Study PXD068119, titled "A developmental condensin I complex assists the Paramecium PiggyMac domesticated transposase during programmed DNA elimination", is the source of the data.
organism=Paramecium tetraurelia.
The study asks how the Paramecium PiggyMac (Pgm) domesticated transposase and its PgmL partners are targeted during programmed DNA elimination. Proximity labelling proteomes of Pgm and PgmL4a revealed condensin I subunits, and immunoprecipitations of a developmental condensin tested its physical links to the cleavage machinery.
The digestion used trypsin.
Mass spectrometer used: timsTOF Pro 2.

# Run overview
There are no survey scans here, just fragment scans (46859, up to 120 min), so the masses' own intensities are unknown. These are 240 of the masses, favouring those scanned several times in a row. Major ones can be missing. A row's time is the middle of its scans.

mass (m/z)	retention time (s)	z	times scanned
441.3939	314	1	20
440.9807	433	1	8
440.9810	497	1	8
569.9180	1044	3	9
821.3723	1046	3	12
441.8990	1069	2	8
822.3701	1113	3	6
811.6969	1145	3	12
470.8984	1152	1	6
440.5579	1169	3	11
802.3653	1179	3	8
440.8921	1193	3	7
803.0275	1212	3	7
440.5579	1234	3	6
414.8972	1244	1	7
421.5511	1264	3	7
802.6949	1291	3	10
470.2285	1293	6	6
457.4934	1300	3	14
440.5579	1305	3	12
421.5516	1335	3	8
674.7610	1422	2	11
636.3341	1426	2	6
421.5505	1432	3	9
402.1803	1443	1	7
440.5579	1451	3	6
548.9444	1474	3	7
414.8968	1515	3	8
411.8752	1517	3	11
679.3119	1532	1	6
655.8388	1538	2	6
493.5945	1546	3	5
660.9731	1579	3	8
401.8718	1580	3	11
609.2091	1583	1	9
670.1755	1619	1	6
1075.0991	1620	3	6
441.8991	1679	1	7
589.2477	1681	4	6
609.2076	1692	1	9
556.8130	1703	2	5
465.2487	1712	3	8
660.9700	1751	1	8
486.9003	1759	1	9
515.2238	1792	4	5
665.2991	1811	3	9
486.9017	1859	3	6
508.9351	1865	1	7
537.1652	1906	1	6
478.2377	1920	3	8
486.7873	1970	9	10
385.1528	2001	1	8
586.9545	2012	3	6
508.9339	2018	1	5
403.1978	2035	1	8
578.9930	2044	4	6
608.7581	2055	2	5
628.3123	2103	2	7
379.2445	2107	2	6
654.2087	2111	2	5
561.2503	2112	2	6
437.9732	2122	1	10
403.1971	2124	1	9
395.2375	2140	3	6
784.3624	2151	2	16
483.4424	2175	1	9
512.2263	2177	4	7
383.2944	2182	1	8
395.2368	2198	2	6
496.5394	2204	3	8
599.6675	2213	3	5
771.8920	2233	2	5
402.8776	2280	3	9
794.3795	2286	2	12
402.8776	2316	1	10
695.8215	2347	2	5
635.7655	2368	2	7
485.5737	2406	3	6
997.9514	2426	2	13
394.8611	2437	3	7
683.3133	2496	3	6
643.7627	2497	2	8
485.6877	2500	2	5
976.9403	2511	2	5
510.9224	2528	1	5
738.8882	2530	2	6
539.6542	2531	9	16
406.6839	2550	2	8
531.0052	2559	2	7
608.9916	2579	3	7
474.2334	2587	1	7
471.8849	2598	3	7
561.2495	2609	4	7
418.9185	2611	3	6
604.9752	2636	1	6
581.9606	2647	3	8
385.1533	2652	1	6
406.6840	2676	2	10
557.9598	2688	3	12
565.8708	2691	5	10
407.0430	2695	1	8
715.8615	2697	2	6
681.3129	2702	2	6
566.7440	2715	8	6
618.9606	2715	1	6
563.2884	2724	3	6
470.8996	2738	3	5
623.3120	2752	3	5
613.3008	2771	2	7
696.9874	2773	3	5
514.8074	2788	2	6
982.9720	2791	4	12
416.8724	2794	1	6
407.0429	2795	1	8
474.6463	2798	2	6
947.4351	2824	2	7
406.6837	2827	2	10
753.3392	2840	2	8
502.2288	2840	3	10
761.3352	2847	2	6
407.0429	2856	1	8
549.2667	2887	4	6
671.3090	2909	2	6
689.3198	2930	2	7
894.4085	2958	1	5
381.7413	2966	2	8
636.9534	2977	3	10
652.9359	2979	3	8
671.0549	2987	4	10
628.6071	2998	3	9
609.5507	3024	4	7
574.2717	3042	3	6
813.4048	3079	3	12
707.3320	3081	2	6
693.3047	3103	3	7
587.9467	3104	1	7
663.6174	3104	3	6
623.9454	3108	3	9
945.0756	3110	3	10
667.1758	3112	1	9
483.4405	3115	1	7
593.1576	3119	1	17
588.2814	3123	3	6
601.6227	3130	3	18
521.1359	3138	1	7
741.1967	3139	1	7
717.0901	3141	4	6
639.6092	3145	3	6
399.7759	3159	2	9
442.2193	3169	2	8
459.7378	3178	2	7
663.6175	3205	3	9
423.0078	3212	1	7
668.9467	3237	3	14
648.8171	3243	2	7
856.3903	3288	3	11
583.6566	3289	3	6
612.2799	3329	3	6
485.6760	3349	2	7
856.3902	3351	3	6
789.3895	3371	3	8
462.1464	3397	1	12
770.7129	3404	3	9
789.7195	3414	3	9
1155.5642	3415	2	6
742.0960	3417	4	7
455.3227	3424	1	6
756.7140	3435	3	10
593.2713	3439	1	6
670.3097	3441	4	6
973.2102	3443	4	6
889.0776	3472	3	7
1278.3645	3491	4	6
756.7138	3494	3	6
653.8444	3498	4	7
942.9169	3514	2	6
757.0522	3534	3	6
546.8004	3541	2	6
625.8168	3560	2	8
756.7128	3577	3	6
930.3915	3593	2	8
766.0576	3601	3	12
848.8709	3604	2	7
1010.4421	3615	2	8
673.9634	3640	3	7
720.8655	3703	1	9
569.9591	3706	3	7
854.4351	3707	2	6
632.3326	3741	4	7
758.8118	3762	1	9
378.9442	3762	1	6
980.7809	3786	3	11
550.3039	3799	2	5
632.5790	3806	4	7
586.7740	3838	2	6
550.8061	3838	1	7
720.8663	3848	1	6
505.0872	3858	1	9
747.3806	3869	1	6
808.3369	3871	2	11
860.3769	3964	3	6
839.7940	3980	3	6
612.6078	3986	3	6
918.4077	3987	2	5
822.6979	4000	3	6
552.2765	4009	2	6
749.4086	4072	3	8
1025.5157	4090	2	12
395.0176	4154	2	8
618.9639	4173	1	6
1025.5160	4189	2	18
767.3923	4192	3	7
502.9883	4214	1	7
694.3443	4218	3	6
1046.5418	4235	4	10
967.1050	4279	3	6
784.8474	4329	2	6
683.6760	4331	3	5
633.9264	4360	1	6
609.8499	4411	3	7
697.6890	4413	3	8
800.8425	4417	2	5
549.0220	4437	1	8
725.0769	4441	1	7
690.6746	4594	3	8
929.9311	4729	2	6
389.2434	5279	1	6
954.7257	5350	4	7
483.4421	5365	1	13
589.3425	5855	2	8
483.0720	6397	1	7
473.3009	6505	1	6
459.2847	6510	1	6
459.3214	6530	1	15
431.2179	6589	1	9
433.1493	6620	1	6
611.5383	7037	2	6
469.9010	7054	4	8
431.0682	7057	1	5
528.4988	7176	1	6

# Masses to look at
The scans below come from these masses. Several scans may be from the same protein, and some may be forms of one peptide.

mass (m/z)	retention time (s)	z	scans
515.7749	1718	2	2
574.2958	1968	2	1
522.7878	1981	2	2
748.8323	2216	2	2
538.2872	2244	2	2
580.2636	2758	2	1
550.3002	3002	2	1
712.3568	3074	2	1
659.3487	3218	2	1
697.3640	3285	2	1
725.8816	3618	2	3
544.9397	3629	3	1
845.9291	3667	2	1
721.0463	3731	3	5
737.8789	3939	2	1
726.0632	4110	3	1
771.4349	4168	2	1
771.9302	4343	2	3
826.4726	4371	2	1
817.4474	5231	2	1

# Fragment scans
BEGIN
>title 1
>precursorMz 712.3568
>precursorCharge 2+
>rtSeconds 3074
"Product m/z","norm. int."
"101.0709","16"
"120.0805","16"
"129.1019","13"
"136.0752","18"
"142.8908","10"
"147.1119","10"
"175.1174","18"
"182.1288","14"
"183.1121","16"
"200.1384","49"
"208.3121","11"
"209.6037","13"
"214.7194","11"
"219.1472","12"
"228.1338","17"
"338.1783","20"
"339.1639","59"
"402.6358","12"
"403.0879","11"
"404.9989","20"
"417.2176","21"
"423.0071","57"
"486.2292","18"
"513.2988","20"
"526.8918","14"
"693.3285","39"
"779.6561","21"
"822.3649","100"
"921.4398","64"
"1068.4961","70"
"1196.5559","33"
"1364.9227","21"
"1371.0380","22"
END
Best match: QVQFVEFEGANR (confidence 0.90)
Protein: Serine aminopeptidase S33 domain-containing protein (GSPATT00016944001, A0DHP0)
Peak labels: 175.1174 -> y1, 417.2176 -> y4, 693.3285 -> y6, 822.3649 -> y7, 921.4398 -> y8, 1068.4961 -> y9, 1196.5559 -> y10, 228.1338 -> b2, 338.1783 -> b3-H2O, 339.1639 -> b3-NH3, 486.2292 -> b4-NH3, 101.0709 -> a1, 200.1384 -> a2, 120.0805 -> immonium F

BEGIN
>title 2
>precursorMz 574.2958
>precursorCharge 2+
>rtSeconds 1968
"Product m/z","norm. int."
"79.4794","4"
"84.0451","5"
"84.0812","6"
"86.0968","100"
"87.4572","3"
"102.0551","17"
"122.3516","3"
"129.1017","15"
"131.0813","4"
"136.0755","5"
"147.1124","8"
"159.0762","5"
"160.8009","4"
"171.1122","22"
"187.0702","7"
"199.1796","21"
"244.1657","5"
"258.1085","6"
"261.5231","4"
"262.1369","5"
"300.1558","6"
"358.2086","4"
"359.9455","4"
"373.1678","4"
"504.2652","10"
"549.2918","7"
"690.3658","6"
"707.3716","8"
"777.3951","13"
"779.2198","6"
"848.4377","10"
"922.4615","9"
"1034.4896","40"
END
Best match: IGEASSVLEDK (confidence 0.99)
Protein: ATP synthase subunit alpha (GSPATT00039376001, A0DB02)
Peak labels: 147.1124 -> y1, 262.1369 -> y2, 504.2652 -> y4, 690.3658 -> y6, 777.3951 -> y7, 848.4377 -> y8, 1034.4896 -> y10, 171.1122 -> b2, 300.1558 -> b3, 129.1017 -> y1-H2O, 373.1678 -> y3-H2O, 131.0813 -> internal AS-CO, 159.0762 -> internal AS, 187.0702 -> internal GE, 258.1085 -> internal GEA, 84.0451 -> immonium E-H2O, 84.0812 -> immonium K-NH3, 86.0968 -> immonium L/I, 102.0551 -> immonium E

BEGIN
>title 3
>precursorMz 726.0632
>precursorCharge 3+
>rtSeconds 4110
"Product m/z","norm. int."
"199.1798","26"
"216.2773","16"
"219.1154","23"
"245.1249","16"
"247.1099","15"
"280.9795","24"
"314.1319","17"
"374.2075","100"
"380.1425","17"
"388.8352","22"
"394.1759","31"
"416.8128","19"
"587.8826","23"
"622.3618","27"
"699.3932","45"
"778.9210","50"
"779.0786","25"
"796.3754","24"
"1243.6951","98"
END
Best match: LIM[+15.9949]VFPTDPFATKPQVVEK (confidence 0.60)
Protein: RNA polymerase subunit H/Rpb5 C-terminal domain-containing protein (GSPATT00029882001, A0BL34), if the peptide is right
Peak labels: 699.3932 -> y6, 1243.6951 -> y11, 622.3618 -> y11^2+, 778.9210 -> y14^2+, 374.2075 -> b3, 199.1798 -> a2, 219.1154 -> internal M[+15.9949]V-CO, 245.1249 -> internal FP, 247.1099 -> internal M[+15.9949]V, 314.1319 -> internal PTD, 394.1759 -> internal M[+15.9949]VF

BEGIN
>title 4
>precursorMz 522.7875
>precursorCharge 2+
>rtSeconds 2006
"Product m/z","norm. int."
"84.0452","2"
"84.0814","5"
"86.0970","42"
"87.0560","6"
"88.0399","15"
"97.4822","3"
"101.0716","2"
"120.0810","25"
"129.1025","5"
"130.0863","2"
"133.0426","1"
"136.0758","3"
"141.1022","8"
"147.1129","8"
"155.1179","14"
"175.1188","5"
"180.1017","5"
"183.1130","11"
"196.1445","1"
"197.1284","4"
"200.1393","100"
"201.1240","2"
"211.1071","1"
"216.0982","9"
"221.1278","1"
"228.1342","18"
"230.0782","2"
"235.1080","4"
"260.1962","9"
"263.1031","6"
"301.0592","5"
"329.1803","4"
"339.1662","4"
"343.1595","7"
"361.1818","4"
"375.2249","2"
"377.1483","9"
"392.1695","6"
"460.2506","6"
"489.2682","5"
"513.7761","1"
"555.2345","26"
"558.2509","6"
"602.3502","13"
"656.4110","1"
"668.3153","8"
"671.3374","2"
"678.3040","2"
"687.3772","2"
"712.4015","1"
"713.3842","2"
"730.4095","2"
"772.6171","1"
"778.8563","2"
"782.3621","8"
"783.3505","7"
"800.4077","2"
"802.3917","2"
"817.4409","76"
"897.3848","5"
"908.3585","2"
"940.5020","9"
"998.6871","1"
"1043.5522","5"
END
Best match: NISQLNDIK (confidence 0.99)
Protein: ATP synthase subunit alpha (GSPATT00039376001, A0DB02)
Peak labels: 147.1129 -> y1, 260.1962 -> y2, 375.2249 -> y3, 489.2682 -> y4, 602.3502 -> y5, 730.4095 -> y6, 817.4409 -> y7, 228.1342 -> b2, 129.1025 -> y1-H2O, 130.0863 -> y1-NH3, 712.4015 -> y6-H2O, 713.3842 -> y6-NH3, 800.4077 -> y7-NH3, 211.1071 -> b2-NH3, 87.0560 -> a1, 200.1393 -> a2, 183.1130 -> internal IS-H2O, 201.1240 -> internal IS, 216.0982 -> internal SQ, 230.0782 -> internal ND, 329.1803 -> internal ISQ, 343.1595 -> internal LND, 84.0452 -> immonium Q-NH3, 84.0814 -> immonium K-NH3, 86.0970 -> immonium L/I, 88.0399 -> immonium D, 101.0716 -> immonium Q

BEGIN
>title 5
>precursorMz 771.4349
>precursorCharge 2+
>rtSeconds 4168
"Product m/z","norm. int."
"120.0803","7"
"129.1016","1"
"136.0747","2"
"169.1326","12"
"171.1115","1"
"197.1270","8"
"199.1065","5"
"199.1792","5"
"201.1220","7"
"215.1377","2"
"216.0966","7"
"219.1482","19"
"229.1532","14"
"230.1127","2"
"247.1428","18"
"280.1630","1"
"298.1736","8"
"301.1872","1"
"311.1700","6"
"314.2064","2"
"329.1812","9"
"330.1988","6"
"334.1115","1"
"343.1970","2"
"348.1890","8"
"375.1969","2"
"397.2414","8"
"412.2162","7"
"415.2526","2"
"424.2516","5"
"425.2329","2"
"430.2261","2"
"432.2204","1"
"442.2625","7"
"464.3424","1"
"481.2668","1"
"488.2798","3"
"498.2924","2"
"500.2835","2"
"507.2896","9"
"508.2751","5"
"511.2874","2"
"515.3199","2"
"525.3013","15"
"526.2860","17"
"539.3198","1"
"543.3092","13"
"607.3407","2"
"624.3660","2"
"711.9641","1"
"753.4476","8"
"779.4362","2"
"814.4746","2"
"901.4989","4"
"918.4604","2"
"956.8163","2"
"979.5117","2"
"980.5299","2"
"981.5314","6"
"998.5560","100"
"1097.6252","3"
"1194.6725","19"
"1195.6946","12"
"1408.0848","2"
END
Best match: FVTPVPSLNVINGGK (confidence 0.99)
Protein: phosphopyruvate hydratase (IBLD0042, Q3SEB6)
Peak labels: 375.1969 -> y4, 488.2798 -> y5, 814.4746 -> y8, 901.4989 -> y9, 998.5560 -> y10, 1097.6252 -> y11, 1194.6725 -> y12, 247.1428 -> b2, 348.1890 -> b3, 129.1016 -> y1-H2O, 981.5314 -> y10-NH3, 219.1482 -> a2, 169.1326 -> internal PV-CO, 171.1115 -> internal TP-CO, 197.1270 -> internal PV, 199.1065 -> internal TP, 201.1220 -> internal VT, 280.1630 -> internal VTP-H2O, 298.1736 -> internal VTP, 397.2414 -> internal VTPV, 412.2162 -> internal PSLN, 511.2874 -> internal PSLNV, 624.3660 -> internal PSLNVI, 120.0803 -> immonium F

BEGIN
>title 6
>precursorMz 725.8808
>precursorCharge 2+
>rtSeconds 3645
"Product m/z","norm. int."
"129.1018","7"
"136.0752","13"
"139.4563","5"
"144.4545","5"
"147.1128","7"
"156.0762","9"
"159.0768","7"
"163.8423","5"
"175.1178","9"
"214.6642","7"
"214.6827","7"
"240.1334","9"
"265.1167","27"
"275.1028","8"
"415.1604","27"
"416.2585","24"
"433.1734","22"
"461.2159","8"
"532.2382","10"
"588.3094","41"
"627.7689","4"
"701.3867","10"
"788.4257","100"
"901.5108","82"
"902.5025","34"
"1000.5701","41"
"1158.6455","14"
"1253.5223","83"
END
Best match: EYGTVISIGDGIAR (confidence 0.99)
Protein: ATP synthase subunit alpha (GSPATT00039376001, A0DB02)
Peak labels: 175.1178 -> y1, 416.2585 -> y4, 588.3094 -> y6, 701.3867 -> y7, 788.4257 -> y8, 901.5108 -> y9, 1000.5701 -> y10, 1158.6455 -> y12, 275.1028 -> b2-H2O, 433.1734 -> b4-H2O, 532.2382 -> b5-H2O, 265.1167 -> a2, 159.0768 -> internal GT, 136.0752 -> immonium Y

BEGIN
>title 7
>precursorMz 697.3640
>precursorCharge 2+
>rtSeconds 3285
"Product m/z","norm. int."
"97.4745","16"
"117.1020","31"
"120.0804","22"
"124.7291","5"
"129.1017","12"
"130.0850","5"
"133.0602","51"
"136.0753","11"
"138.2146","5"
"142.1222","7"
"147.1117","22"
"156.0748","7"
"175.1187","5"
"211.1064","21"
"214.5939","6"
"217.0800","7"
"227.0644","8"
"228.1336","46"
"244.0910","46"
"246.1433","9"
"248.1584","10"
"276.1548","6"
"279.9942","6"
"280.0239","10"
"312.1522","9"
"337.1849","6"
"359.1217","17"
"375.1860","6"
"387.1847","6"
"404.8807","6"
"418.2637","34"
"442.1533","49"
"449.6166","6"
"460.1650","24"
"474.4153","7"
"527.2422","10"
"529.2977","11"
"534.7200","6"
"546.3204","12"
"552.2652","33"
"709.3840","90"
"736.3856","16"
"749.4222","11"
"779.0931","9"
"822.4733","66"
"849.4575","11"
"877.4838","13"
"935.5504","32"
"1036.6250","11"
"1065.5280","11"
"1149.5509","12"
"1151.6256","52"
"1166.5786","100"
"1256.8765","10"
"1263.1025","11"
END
Best match: VQTSEIAIFEEK (confidence 0.99)
Protein: a variant or close relative of ATP synthase subunit alpha (GSPATT00039376001, A0DB02)
Peak labels: 147.1117 -> y1, 276.1548 -> y2, 552.2652 -> y4, 736.3856 -> y6, 849.4575 -> y7, 1065.5280 -> y9, 1166.5786 -> y10, 228.1336 -> b2, 129.1017 -> y1-H2O, 130.0850 -> y1-NH3, 387.1847 -> y3-H2O, 1149.5509 -> y10-NH3, 211.1064 -> b2-NH3, 312.1522 -> b3-NH3, 527.2422 -> b5-H2O, 120.0804 -> immonium F
Likely also present: DQDTLIYQGITK [z=2] - 244.0910 -> b2, 248.1584 -> y2, 418.2637 -> y4, 460.1650 -> b4, 546.3204 -> y5, 709.3840 -> y6, 822.4733 -> y7, 935.5504 -> y8, 1151.6256 -> y10

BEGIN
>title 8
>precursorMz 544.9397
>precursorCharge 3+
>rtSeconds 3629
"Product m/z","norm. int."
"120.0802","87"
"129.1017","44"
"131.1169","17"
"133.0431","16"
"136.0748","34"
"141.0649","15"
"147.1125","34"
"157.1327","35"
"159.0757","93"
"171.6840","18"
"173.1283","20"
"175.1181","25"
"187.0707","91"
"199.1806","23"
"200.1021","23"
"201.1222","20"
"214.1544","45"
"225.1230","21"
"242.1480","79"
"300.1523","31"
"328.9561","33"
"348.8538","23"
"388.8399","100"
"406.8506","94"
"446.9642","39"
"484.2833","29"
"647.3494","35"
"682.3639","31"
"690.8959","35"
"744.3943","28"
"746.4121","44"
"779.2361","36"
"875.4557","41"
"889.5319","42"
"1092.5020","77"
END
Best match: DAIQIGC[+57.0215]EVYHSLK (confidence 0.99)
Protein: phosphopyruvate hydratase (IBLD0042, Q3SEB6)
Peak labels: 147.1125 -> y1, 484.2833 -> y4, 647.3494 -> y5, 746.4121 -> y6, 875.4557 -> y7, 1092.5020 -> y9, 187.0707 -> b2, 300.1523 -> b3, 129.1017 -> y1-H2O, 159.0757 -> a2, 133.0431 -> immonium C(cam), 136.0748 -> immonium Y

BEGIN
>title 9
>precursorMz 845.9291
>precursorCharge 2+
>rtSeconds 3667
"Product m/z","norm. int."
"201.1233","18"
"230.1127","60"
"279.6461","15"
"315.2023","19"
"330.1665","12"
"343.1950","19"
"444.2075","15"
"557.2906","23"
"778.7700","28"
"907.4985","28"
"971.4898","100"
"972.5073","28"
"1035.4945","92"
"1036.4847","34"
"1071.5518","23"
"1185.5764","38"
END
Best match: TGAIVDVPIGM[+15.9949]EM[+15.9949]LGR (confidence 0.90)
Protein: ATP synthase subunit alpha (GSPATT00039376001, A0DB02)
Peak labels: 1035.4945 -> y9, 230.1127 -> b3, 343.1950 -> b4, 557.2906 -> b6, 315.2023 -> a4

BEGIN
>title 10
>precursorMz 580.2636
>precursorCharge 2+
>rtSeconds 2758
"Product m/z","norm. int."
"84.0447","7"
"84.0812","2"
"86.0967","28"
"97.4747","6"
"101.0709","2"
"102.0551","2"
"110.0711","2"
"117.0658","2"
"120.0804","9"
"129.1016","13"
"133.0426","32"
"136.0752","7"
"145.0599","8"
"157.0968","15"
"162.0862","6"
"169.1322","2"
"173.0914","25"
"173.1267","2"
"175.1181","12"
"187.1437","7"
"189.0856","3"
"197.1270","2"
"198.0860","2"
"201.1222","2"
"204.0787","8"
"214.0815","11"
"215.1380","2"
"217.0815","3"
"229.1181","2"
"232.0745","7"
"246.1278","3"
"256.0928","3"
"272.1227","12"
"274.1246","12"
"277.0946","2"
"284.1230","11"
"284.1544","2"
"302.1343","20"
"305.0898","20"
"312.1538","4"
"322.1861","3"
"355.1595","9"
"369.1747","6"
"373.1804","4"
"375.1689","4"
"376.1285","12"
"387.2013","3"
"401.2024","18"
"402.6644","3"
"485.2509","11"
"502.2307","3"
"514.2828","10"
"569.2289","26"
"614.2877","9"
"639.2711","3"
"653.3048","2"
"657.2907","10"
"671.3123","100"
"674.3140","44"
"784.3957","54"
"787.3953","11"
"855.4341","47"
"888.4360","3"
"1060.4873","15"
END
Best match: SGC[+57.0215]AIGEYFR (confidence 0.99)
Protein: ATP synthase subunit alpha (GSPATT00039376001, A0DB02)
Peak labels: 175.1181 -> y1, 322.1861 -> y2, 485.2509 -> y3, 614.2877 -> y4, 671.3123 -> y5, 784.3957 -> y6, 855.4341 -> y7, 145.0599 -> b2, 305.0898 -> b3, 376.1285 -> b4, 653.3048 -> y5-H2O, 117.0658 -> a2, 277.0946 -> a3, 204.0787 -> internal C[+57.0215]A-CO, 232.0745 -> internal C[+57.0215]A, 84.0447 -> immonium E-H2O, 86.0967 -> immonium L/I, 102.0551 -> immonium E, 120.0804 -> immonium F, 133.0426 -> immonium C(cam), 136.0752 -> immonium Y

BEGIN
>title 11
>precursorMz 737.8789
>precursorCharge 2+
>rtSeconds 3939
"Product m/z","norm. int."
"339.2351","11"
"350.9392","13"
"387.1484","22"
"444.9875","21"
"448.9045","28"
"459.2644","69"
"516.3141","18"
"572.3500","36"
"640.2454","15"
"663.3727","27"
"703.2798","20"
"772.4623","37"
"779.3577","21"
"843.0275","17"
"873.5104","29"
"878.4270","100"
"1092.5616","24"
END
Best match: [+42.0106]-SQESQTSLLGNLR (confidence 0.90)
Protein: Chromosome undetermined scaffold_10, whole genome shotgun sequence (DRPC2, Q3SEL1)
Peak labels: 459.2644 -> y4, 572.3500 -> y5, 772.4623 -> y7, 873.5104 -> y8, 387.1484 -> b3, 703.2798 -> b6

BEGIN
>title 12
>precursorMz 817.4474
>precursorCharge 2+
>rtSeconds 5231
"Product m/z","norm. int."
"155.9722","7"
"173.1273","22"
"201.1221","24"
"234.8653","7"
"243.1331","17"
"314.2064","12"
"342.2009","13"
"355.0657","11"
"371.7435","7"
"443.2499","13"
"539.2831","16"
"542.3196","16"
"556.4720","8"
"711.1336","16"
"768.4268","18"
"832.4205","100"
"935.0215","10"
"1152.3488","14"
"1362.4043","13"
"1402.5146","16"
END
Best match: SILEVFIPEAGLAM[+15.9949]K (confidence 0.90)
Protein: ATP synthase subunit alpha (GSPATT00039376001, A0DB02)
Peak labels: 832.4205 -> y8, 201.1221 -> b2, 314.2064 -> b3, 443.2499 -> b4, 542.3196 -> b5, 768.4268 -> y8-CH4SO, 173.1273 -> a2, 243.1331 -> internal LE, 342.2009 -> internal LEV, 539.2831 -> internal PEAGLA

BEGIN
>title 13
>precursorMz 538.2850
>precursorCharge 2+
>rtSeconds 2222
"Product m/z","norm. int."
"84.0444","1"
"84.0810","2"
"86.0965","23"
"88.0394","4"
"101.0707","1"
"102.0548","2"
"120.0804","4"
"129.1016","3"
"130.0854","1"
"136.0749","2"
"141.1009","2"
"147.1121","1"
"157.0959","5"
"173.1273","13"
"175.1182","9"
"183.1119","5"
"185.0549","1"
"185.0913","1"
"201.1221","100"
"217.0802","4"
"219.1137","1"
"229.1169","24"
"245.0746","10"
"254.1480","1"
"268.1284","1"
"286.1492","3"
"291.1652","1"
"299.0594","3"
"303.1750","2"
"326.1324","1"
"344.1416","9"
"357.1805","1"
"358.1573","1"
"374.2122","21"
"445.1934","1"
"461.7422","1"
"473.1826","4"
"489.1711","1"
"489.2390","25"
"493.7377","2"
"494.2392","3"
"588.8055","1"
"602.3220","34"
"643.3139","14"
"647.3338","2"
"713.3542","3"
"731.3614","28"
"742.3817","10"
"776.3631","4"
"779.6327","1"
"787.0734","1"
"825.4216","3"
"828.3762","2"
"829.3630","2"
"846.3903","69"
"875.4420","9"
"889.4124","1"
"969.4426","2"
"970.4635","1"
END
Best match: SIVEQLDGSK (confidence 0.98)
Protein: phosphopyruvate hydratase (IBLD0042, Q3SEB6)
Peak labels: 147.1121 -> y1, 291.1652 -> y3, 647.3338 -> y6, 875.4420 -> y8, 201.1221 -> b2, 129.1016 -> y1-H2O, 130.0854 -> y1-NH3, 183.1119 -> b2-H2O, 173.1273 -> a2, 84.0444 -> immonium E-H2O, 84.0810 -> immonium K-NH3, 86.0965 -> immonium L/I, 88.0394 -> immonium D, 101.0707 -> immonium Q, 102.0548 -> immonium E
Likely also present: DLDELDAQR [z=2] - 175.1182 -> y1, 229.1169 -> b2, 303.1750 -> y2, 344.1416 -> b3, 374.2122 -> y3, 473.1826 -> b4, 489.2390 -> y4, 602.3220 -> y5, 731.3614 -> y6, 846.3903 -> y7

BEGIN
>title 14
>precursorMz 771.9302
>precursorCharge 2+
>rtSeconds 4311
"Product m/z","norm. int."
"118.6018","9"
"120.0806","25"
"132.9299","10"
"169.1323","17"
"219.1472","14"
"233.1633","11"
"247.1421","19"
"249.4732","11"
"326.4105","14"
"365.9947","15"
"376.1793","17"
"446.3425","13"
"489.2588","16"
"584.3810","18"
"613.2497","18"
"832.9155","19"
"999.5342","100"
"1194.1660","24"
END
Against scan 5, the neutral mass is about 0.99 Da heavier. The peaks in common include scan 5's b2. Moved by the same mass: that scan's y4 to 376.1793, y5 to 489.2588, y10 to 999.5342.
Best match: FVTPVPSLNVIN[+0.9840]GGK (confidence 0.70)
Protein: phosphopyruvate hydratase (IBLD0042, Q3SEB6), if the peptide is right
Peak labels: 376.1793 -> y4, 489.2588 -> y5, 999.5342 -> y10, 247.1421 -> b2, 219.1472 -> a2, 120.0806 -> immonium F

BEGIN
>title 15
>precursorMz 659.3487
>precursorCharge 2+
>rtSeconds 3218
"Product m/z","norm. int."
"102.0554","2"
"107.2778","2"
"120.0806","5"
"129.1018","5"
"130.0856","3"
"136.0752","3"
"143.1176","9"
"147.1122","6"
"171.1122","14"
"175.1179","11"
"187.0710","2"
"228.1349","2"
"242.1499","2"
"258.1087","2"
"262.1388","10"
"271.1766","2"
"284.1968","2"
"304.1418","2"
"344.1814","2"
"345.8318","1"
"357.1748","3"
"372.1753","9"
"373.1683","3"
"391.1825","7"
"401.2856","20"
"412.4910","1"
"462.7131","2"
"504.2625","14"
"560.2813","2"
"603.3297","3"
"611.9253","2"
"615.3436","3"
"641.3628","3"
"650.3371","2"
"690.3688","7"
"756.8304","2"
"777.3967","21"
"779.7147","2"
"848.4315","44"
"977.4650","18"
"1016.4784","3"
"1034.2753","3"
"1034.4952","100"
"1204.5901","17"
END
Relative to scan 2, this peptide measures about 170.11 Da heavier. Shared peaks include that scan's b2, y1, y2, y4, y6, y7, y8 and y10.
Best match: LGIGEASSVLEDK (confidence 0.99)
Protein: ATP synthase subunit alpha (GSPATT00039376001, A0DB02)
Peak labels: 147.1122 -> y1, 262.1388 -> y2, 391.1825 -> y3, 504.2625 -> y4, 603.3297 -> y5, 690.3688 -> y6, 777.3967 -> y7, 848.4315 -> y8, 977.4650 -> y9, 1034.4952 -> y10, 1204.5901 -> y12, 171.1122 -> b2, 284.1968 -> b3, 129.1018 -> y1-H2O, 130.0856 -> y1-NH3, 373.1683 -> y3-H2O, 1016.4784 -> y10-H2O, 143.1176 -> a2, 650.3371 -> p-H2O^2+, 187.0710 -> internal GE, 228.1349 -> internal GIG, 258.1087 -> internal GEA, 357.1748 -> internal GIGE, 102.0554 -> immonium E

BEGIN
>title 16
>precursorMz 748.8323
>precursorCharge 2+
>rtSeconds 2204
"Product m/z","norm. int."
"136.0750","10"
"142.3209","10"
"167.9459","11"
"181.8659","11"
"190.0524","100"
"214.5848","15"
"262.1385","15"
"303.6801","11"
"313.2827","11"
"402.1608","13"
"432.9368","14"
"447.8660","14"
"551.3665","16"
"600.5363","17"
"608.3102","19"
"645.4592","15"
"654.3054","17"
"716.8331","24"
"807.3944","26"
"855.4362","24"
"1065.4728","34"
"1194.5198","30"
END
Best match: [+42.0106]-M[+15.9949]IEEEYRPEDK (confidence 0.99)
Protein: RNA polymerase subunit H/Rpb5 C-terminal domain-containing protein (GSPATT00029882001, A0BL34)
Peak labels: 262.1385 -> y2, 807.3944 -> y6, 1065.4728 -> y8, 1194.5198 -> y9, 654.3054 -> y10^2+, 190.0524 -> b1, 716.8331 -> p-CH4SO^2+, 136.0750 -> immonium Y

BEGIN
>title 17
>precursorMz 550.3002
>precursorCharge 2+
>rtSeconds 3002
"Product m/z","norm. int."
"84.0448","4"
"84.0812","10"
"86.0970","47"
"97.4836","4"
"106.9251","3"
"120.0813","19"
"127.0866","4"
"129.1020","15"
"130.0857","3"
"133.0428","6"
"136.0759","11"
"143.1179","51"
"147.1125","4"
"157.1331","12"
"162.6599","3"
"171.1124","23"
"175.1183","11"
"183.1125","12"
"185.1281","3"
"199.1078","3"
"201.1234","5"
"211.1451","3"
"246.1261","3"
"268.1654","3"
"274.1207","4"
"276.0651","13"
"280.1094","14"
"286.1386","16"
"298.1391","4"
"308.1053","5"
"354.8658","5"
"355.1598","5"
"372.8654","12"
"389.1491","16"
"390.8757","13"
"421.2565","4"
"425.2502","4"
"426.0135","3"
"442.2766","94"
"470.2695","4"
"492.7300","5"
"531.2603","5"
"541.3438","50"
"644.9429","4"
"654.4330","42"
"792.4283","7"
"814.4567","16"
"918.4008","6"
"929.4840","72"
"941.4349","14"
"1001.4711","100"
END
Best match: AVDC[+57.0215]LVPIGR (confidence 0.99)
Protein: ATP synthase subunit alpha (GSPATT00039376001, A0DB02)
Peak labels: 175.1183 -> y1, 442.2766 -> y4, 541.3438 -> y5, 654.4330 -> y6, 814.4567 -> y7, 929.4840 -> y8, 171.1124 -> b2, 286.1386 -> b3, 425.2502 -> y4-NH3, 143.1179 -> a2, 211.1451 -> internal PI, 246.1261 -> internal C[+57.0215]L-CO, 268.1654 -> internal PIG, 274.1207 -> internal C[+57.0215]L, 276.0651 -> internal DC[+57.0215], 389.1491 -> internal DC[+57.0215]L, 86.0970 -> immonium L/I, 133.0428 -> immonium C(cam)

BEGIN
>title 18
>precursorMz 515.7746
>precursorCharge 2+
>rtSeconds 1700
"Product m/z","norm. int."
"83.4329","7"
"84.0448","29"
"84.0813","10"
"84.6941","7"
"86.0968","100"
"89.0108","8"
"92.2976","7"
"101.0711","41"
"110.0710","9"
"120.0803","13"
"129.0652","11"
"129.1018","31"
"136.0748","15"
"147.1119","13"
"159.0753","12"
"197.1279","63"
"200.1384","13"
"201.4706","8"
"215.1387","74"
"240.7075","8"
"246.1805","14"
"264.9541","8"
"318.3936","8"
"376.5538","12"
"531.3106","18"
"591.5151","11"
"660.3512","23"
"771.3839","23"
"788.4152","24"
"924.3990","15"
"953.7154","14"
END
Best match: EIQEGDIVK (confidence 0.99)
Protein: ATP synthase subunit alpha (GSPATT00039376001, A0DB02)
Peak labels: 147.1119 -> y1, 246.1805 -> y2, 531.3106 -> y5, 660.3512 -> y6, 788.4152 -> y7, 129.1018 -> y1-H2O, 771.3839 -> y7-NH3, 215.1387 -> a2, 84.0448 -> immonium E-H2O, 84.0813 -> immonium K-NH3, 86.0968 -> immonium L/I, 101.0711 -> immonium Q

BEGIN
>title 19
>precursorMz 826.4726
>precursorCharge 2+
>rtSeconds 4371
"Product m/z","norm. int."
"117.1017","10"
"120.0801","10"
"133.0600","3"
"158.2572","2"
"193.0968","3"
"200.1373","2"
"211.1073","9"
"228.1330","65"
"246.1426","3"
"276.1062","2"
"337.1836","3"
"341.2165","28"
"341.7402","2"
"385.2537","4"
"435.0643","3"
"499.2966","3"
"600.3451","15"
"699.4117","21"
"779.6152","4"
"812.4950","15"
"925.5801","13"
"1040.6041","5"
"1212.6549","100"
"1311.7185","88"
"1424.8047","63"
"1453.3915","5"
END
Best match: VQIVGDDLLVTNPIR (confidence 0.99)
Protein: phosphopyruvate hydratase (IBLD0042, Q3SEB6)
Peak labels: 385.2537 -> y3, 499.2966 -> y4, 600.3451 -> y5, 699.4117 -> y6, 812.4950 -> y7, 925.5801 -> y8, 1040.6041 -> y9, 1212.6549 -> y11, 1311.7185 -> y12, 1424.8047 -> y13, 228.1330 -> b2, 341.2165 -> b3, 211.1073 -> b2-NH3, 200.1373 -> a2

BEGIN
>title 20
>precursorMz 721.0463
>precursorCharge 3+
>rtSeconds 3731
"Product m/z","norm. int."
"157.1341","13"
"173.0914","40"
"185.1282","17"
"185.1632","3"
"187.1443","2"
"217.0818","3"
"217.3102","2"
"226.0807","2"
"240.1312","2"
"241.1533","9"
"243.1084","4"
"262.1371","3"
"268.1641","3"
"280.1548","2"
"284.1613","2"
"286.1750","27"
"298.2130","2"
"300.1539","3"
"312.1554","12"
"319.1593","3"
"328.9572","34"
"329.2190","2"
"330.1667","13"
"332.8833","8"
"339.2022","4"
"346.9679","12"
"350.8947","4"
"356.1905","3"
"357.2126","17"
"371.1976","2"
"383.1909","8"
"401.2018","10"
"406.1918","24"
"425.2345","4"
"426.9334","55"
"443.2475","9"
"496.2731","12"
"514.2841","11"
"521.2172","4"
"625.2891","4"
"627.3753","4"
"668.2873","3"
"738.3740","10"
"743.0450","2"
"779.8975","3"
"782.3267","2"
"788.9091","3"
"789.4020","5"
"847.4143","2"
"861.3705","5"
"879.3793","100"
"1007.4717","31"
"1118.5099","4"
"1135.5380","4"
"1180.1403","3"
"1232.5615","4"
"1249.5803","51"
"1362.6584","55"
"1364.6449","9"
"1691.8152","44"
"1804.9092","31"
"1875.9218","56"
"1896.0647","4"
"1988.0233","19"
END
Best match: TAIAIDTIINQKPNFDSGDK (confidence 0.99)
Protein: ATP synthase subunit alpha (GSPATT00039376001, A0DB02)
Peak labels: 262.1371 -> y2, 319.1593 -> y3, 406.1918 -> y4, 521.2172 -> y5, 668.2873 -> y6, 782.3267 -> y7, 879.3793 -> y8, 1007.4717 -> y9, 1135.5380 -> y10, 1249.5803 -> y11, 625.2891 -> y11^2+, 1362.6584 -> y12, 738.3740 -> y13^2+, 1691.8152 -> y15, 1804.9092 -> y16, 1875.9218 -> y17, 173.0914 -> b2, 286.1750 -> b3, 357.2126 -> b4, 861.3705 -> y8-H2O, 1118.5099 -> y10-NH3, 1232.5615 -> y11-NH3, 779.8975 -> y14-H2O^2+, 268.1641 -> b3-H2O, 339.2022 -> b4-H2O, 329.2190 -> a4, 157.1341 -> internal AI-CO, 185.1282 -> internal AI, 217.0818 -> internal DT, 243.1084 -> internal NQ, 298.2130 -> internal IAI, 300.1539 -> internal AID, 312.1554 -> internal IDT-H2O, 330.1667 -> internal IDT, 356.1905 -> internal INQ, 401.2018 -> internal AIDT, 443.2475 -> internal IDTI

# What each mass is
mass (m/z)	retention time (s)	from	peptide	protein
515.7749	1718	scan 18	EIQEGDIVK	ATP synthase subunit alpha (A0DB02)
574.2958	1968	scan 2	IGEASSVLEDK	ATP synthase subunit alpha (A0DB02)
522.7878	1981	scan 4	NISQLNDIK	ATP synthase subunit alpha (A0DB02)
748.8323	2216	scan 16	[+42.0106]-M[+15.9949]IEEEYRPEDK	RNA polymerase subunit H/Rpb5 C-terminal domain-containing protein (A0BL34)
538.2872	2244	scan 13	SIVEQLDGSK	phosphopyruvate hydratase (Q3SEB6)
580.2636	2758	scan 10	SGC[+57.0215]AIGEYFR	ATP synthase subunit alpha (A0DB02)
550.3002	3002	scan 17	AVDC[+57.0215]LVPIGR	ATP synthase subunit alpha (A0DB02)
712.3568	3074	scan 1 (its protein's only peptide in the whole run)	QVQFVEFEGANR	Serine aminopeptidase S33 domain-containing protein (A0DHP0) (rests on one peptide)
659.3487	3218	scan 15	LGIGEASSVLEDK	ATP synthase subunit alpha (A0DB02)
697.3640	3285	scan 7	VQTSEIAIFEEK	a variant or close relative of ATP synthase subunit alpha (A0DB02)
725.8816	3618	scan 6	EYGTVISIGDGIAR	ATP synthase subunit alpha (A0DB02)
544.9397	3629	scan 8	DAIQIGC[+57.0215]EVYHSLK	phosphopyruvate hydratase (Q3SEB6)
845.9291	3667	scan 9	TGAIVDVPIGM[+15.9949]EM[+15.9949]LGR	ATP synthase subunit alpha (A0DB02)
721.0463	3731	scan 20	TAIAIDTIINQKPNFDSGDK	ATP synthase subunit alpha (A0DB02)
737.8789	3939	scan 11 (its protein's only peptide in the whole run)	[+42.0106]-SQESQTSLLGNLR	DRPC2 (rests on one peptide)
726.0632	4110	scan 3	LIM[+15.9949]VFPTDPFATKPQVVEK (uncertain)	RNA polymerase subunit H/Rpb5 C-terminal domain-containing protein (A0BL34), if the peptide is right
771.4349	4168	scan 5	FVTPVPSLNVINGGK	phosphopyruvate hydratase (Q3SEB6)
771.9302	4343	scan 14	FVTPVPSLNVIN[+0.9840]GGK (uncertain)	phosphopyruvate hydratase (Q3SEB6), if the peptide is right
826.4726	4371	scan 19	VQIVGDDLLVTNPIR	phosphopyruvate hydratase (Q3SEB6)
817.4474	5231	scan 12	SILEVFIPEAGLAM[+15.9949]K	ATP synthase subunit alpha (A0DB02)

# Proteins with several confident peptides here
- Scans 2, 4, 6, 7, 9, 10, 12, 15, 17, 18 and 20: 11 peptides of ATP synthase subunit alpha (GSPATT00039376001, A0DB02) or of its close relatives.
- Scans 5, 8, 13 and 19: 4 peptides of phosphopyruvate hydratase (IBLD0042, Q3SEB6). These scans cover residues 98-107, 156-170, 193-206 and 329-343 of its 449 residues. Scan 14 may belong here too.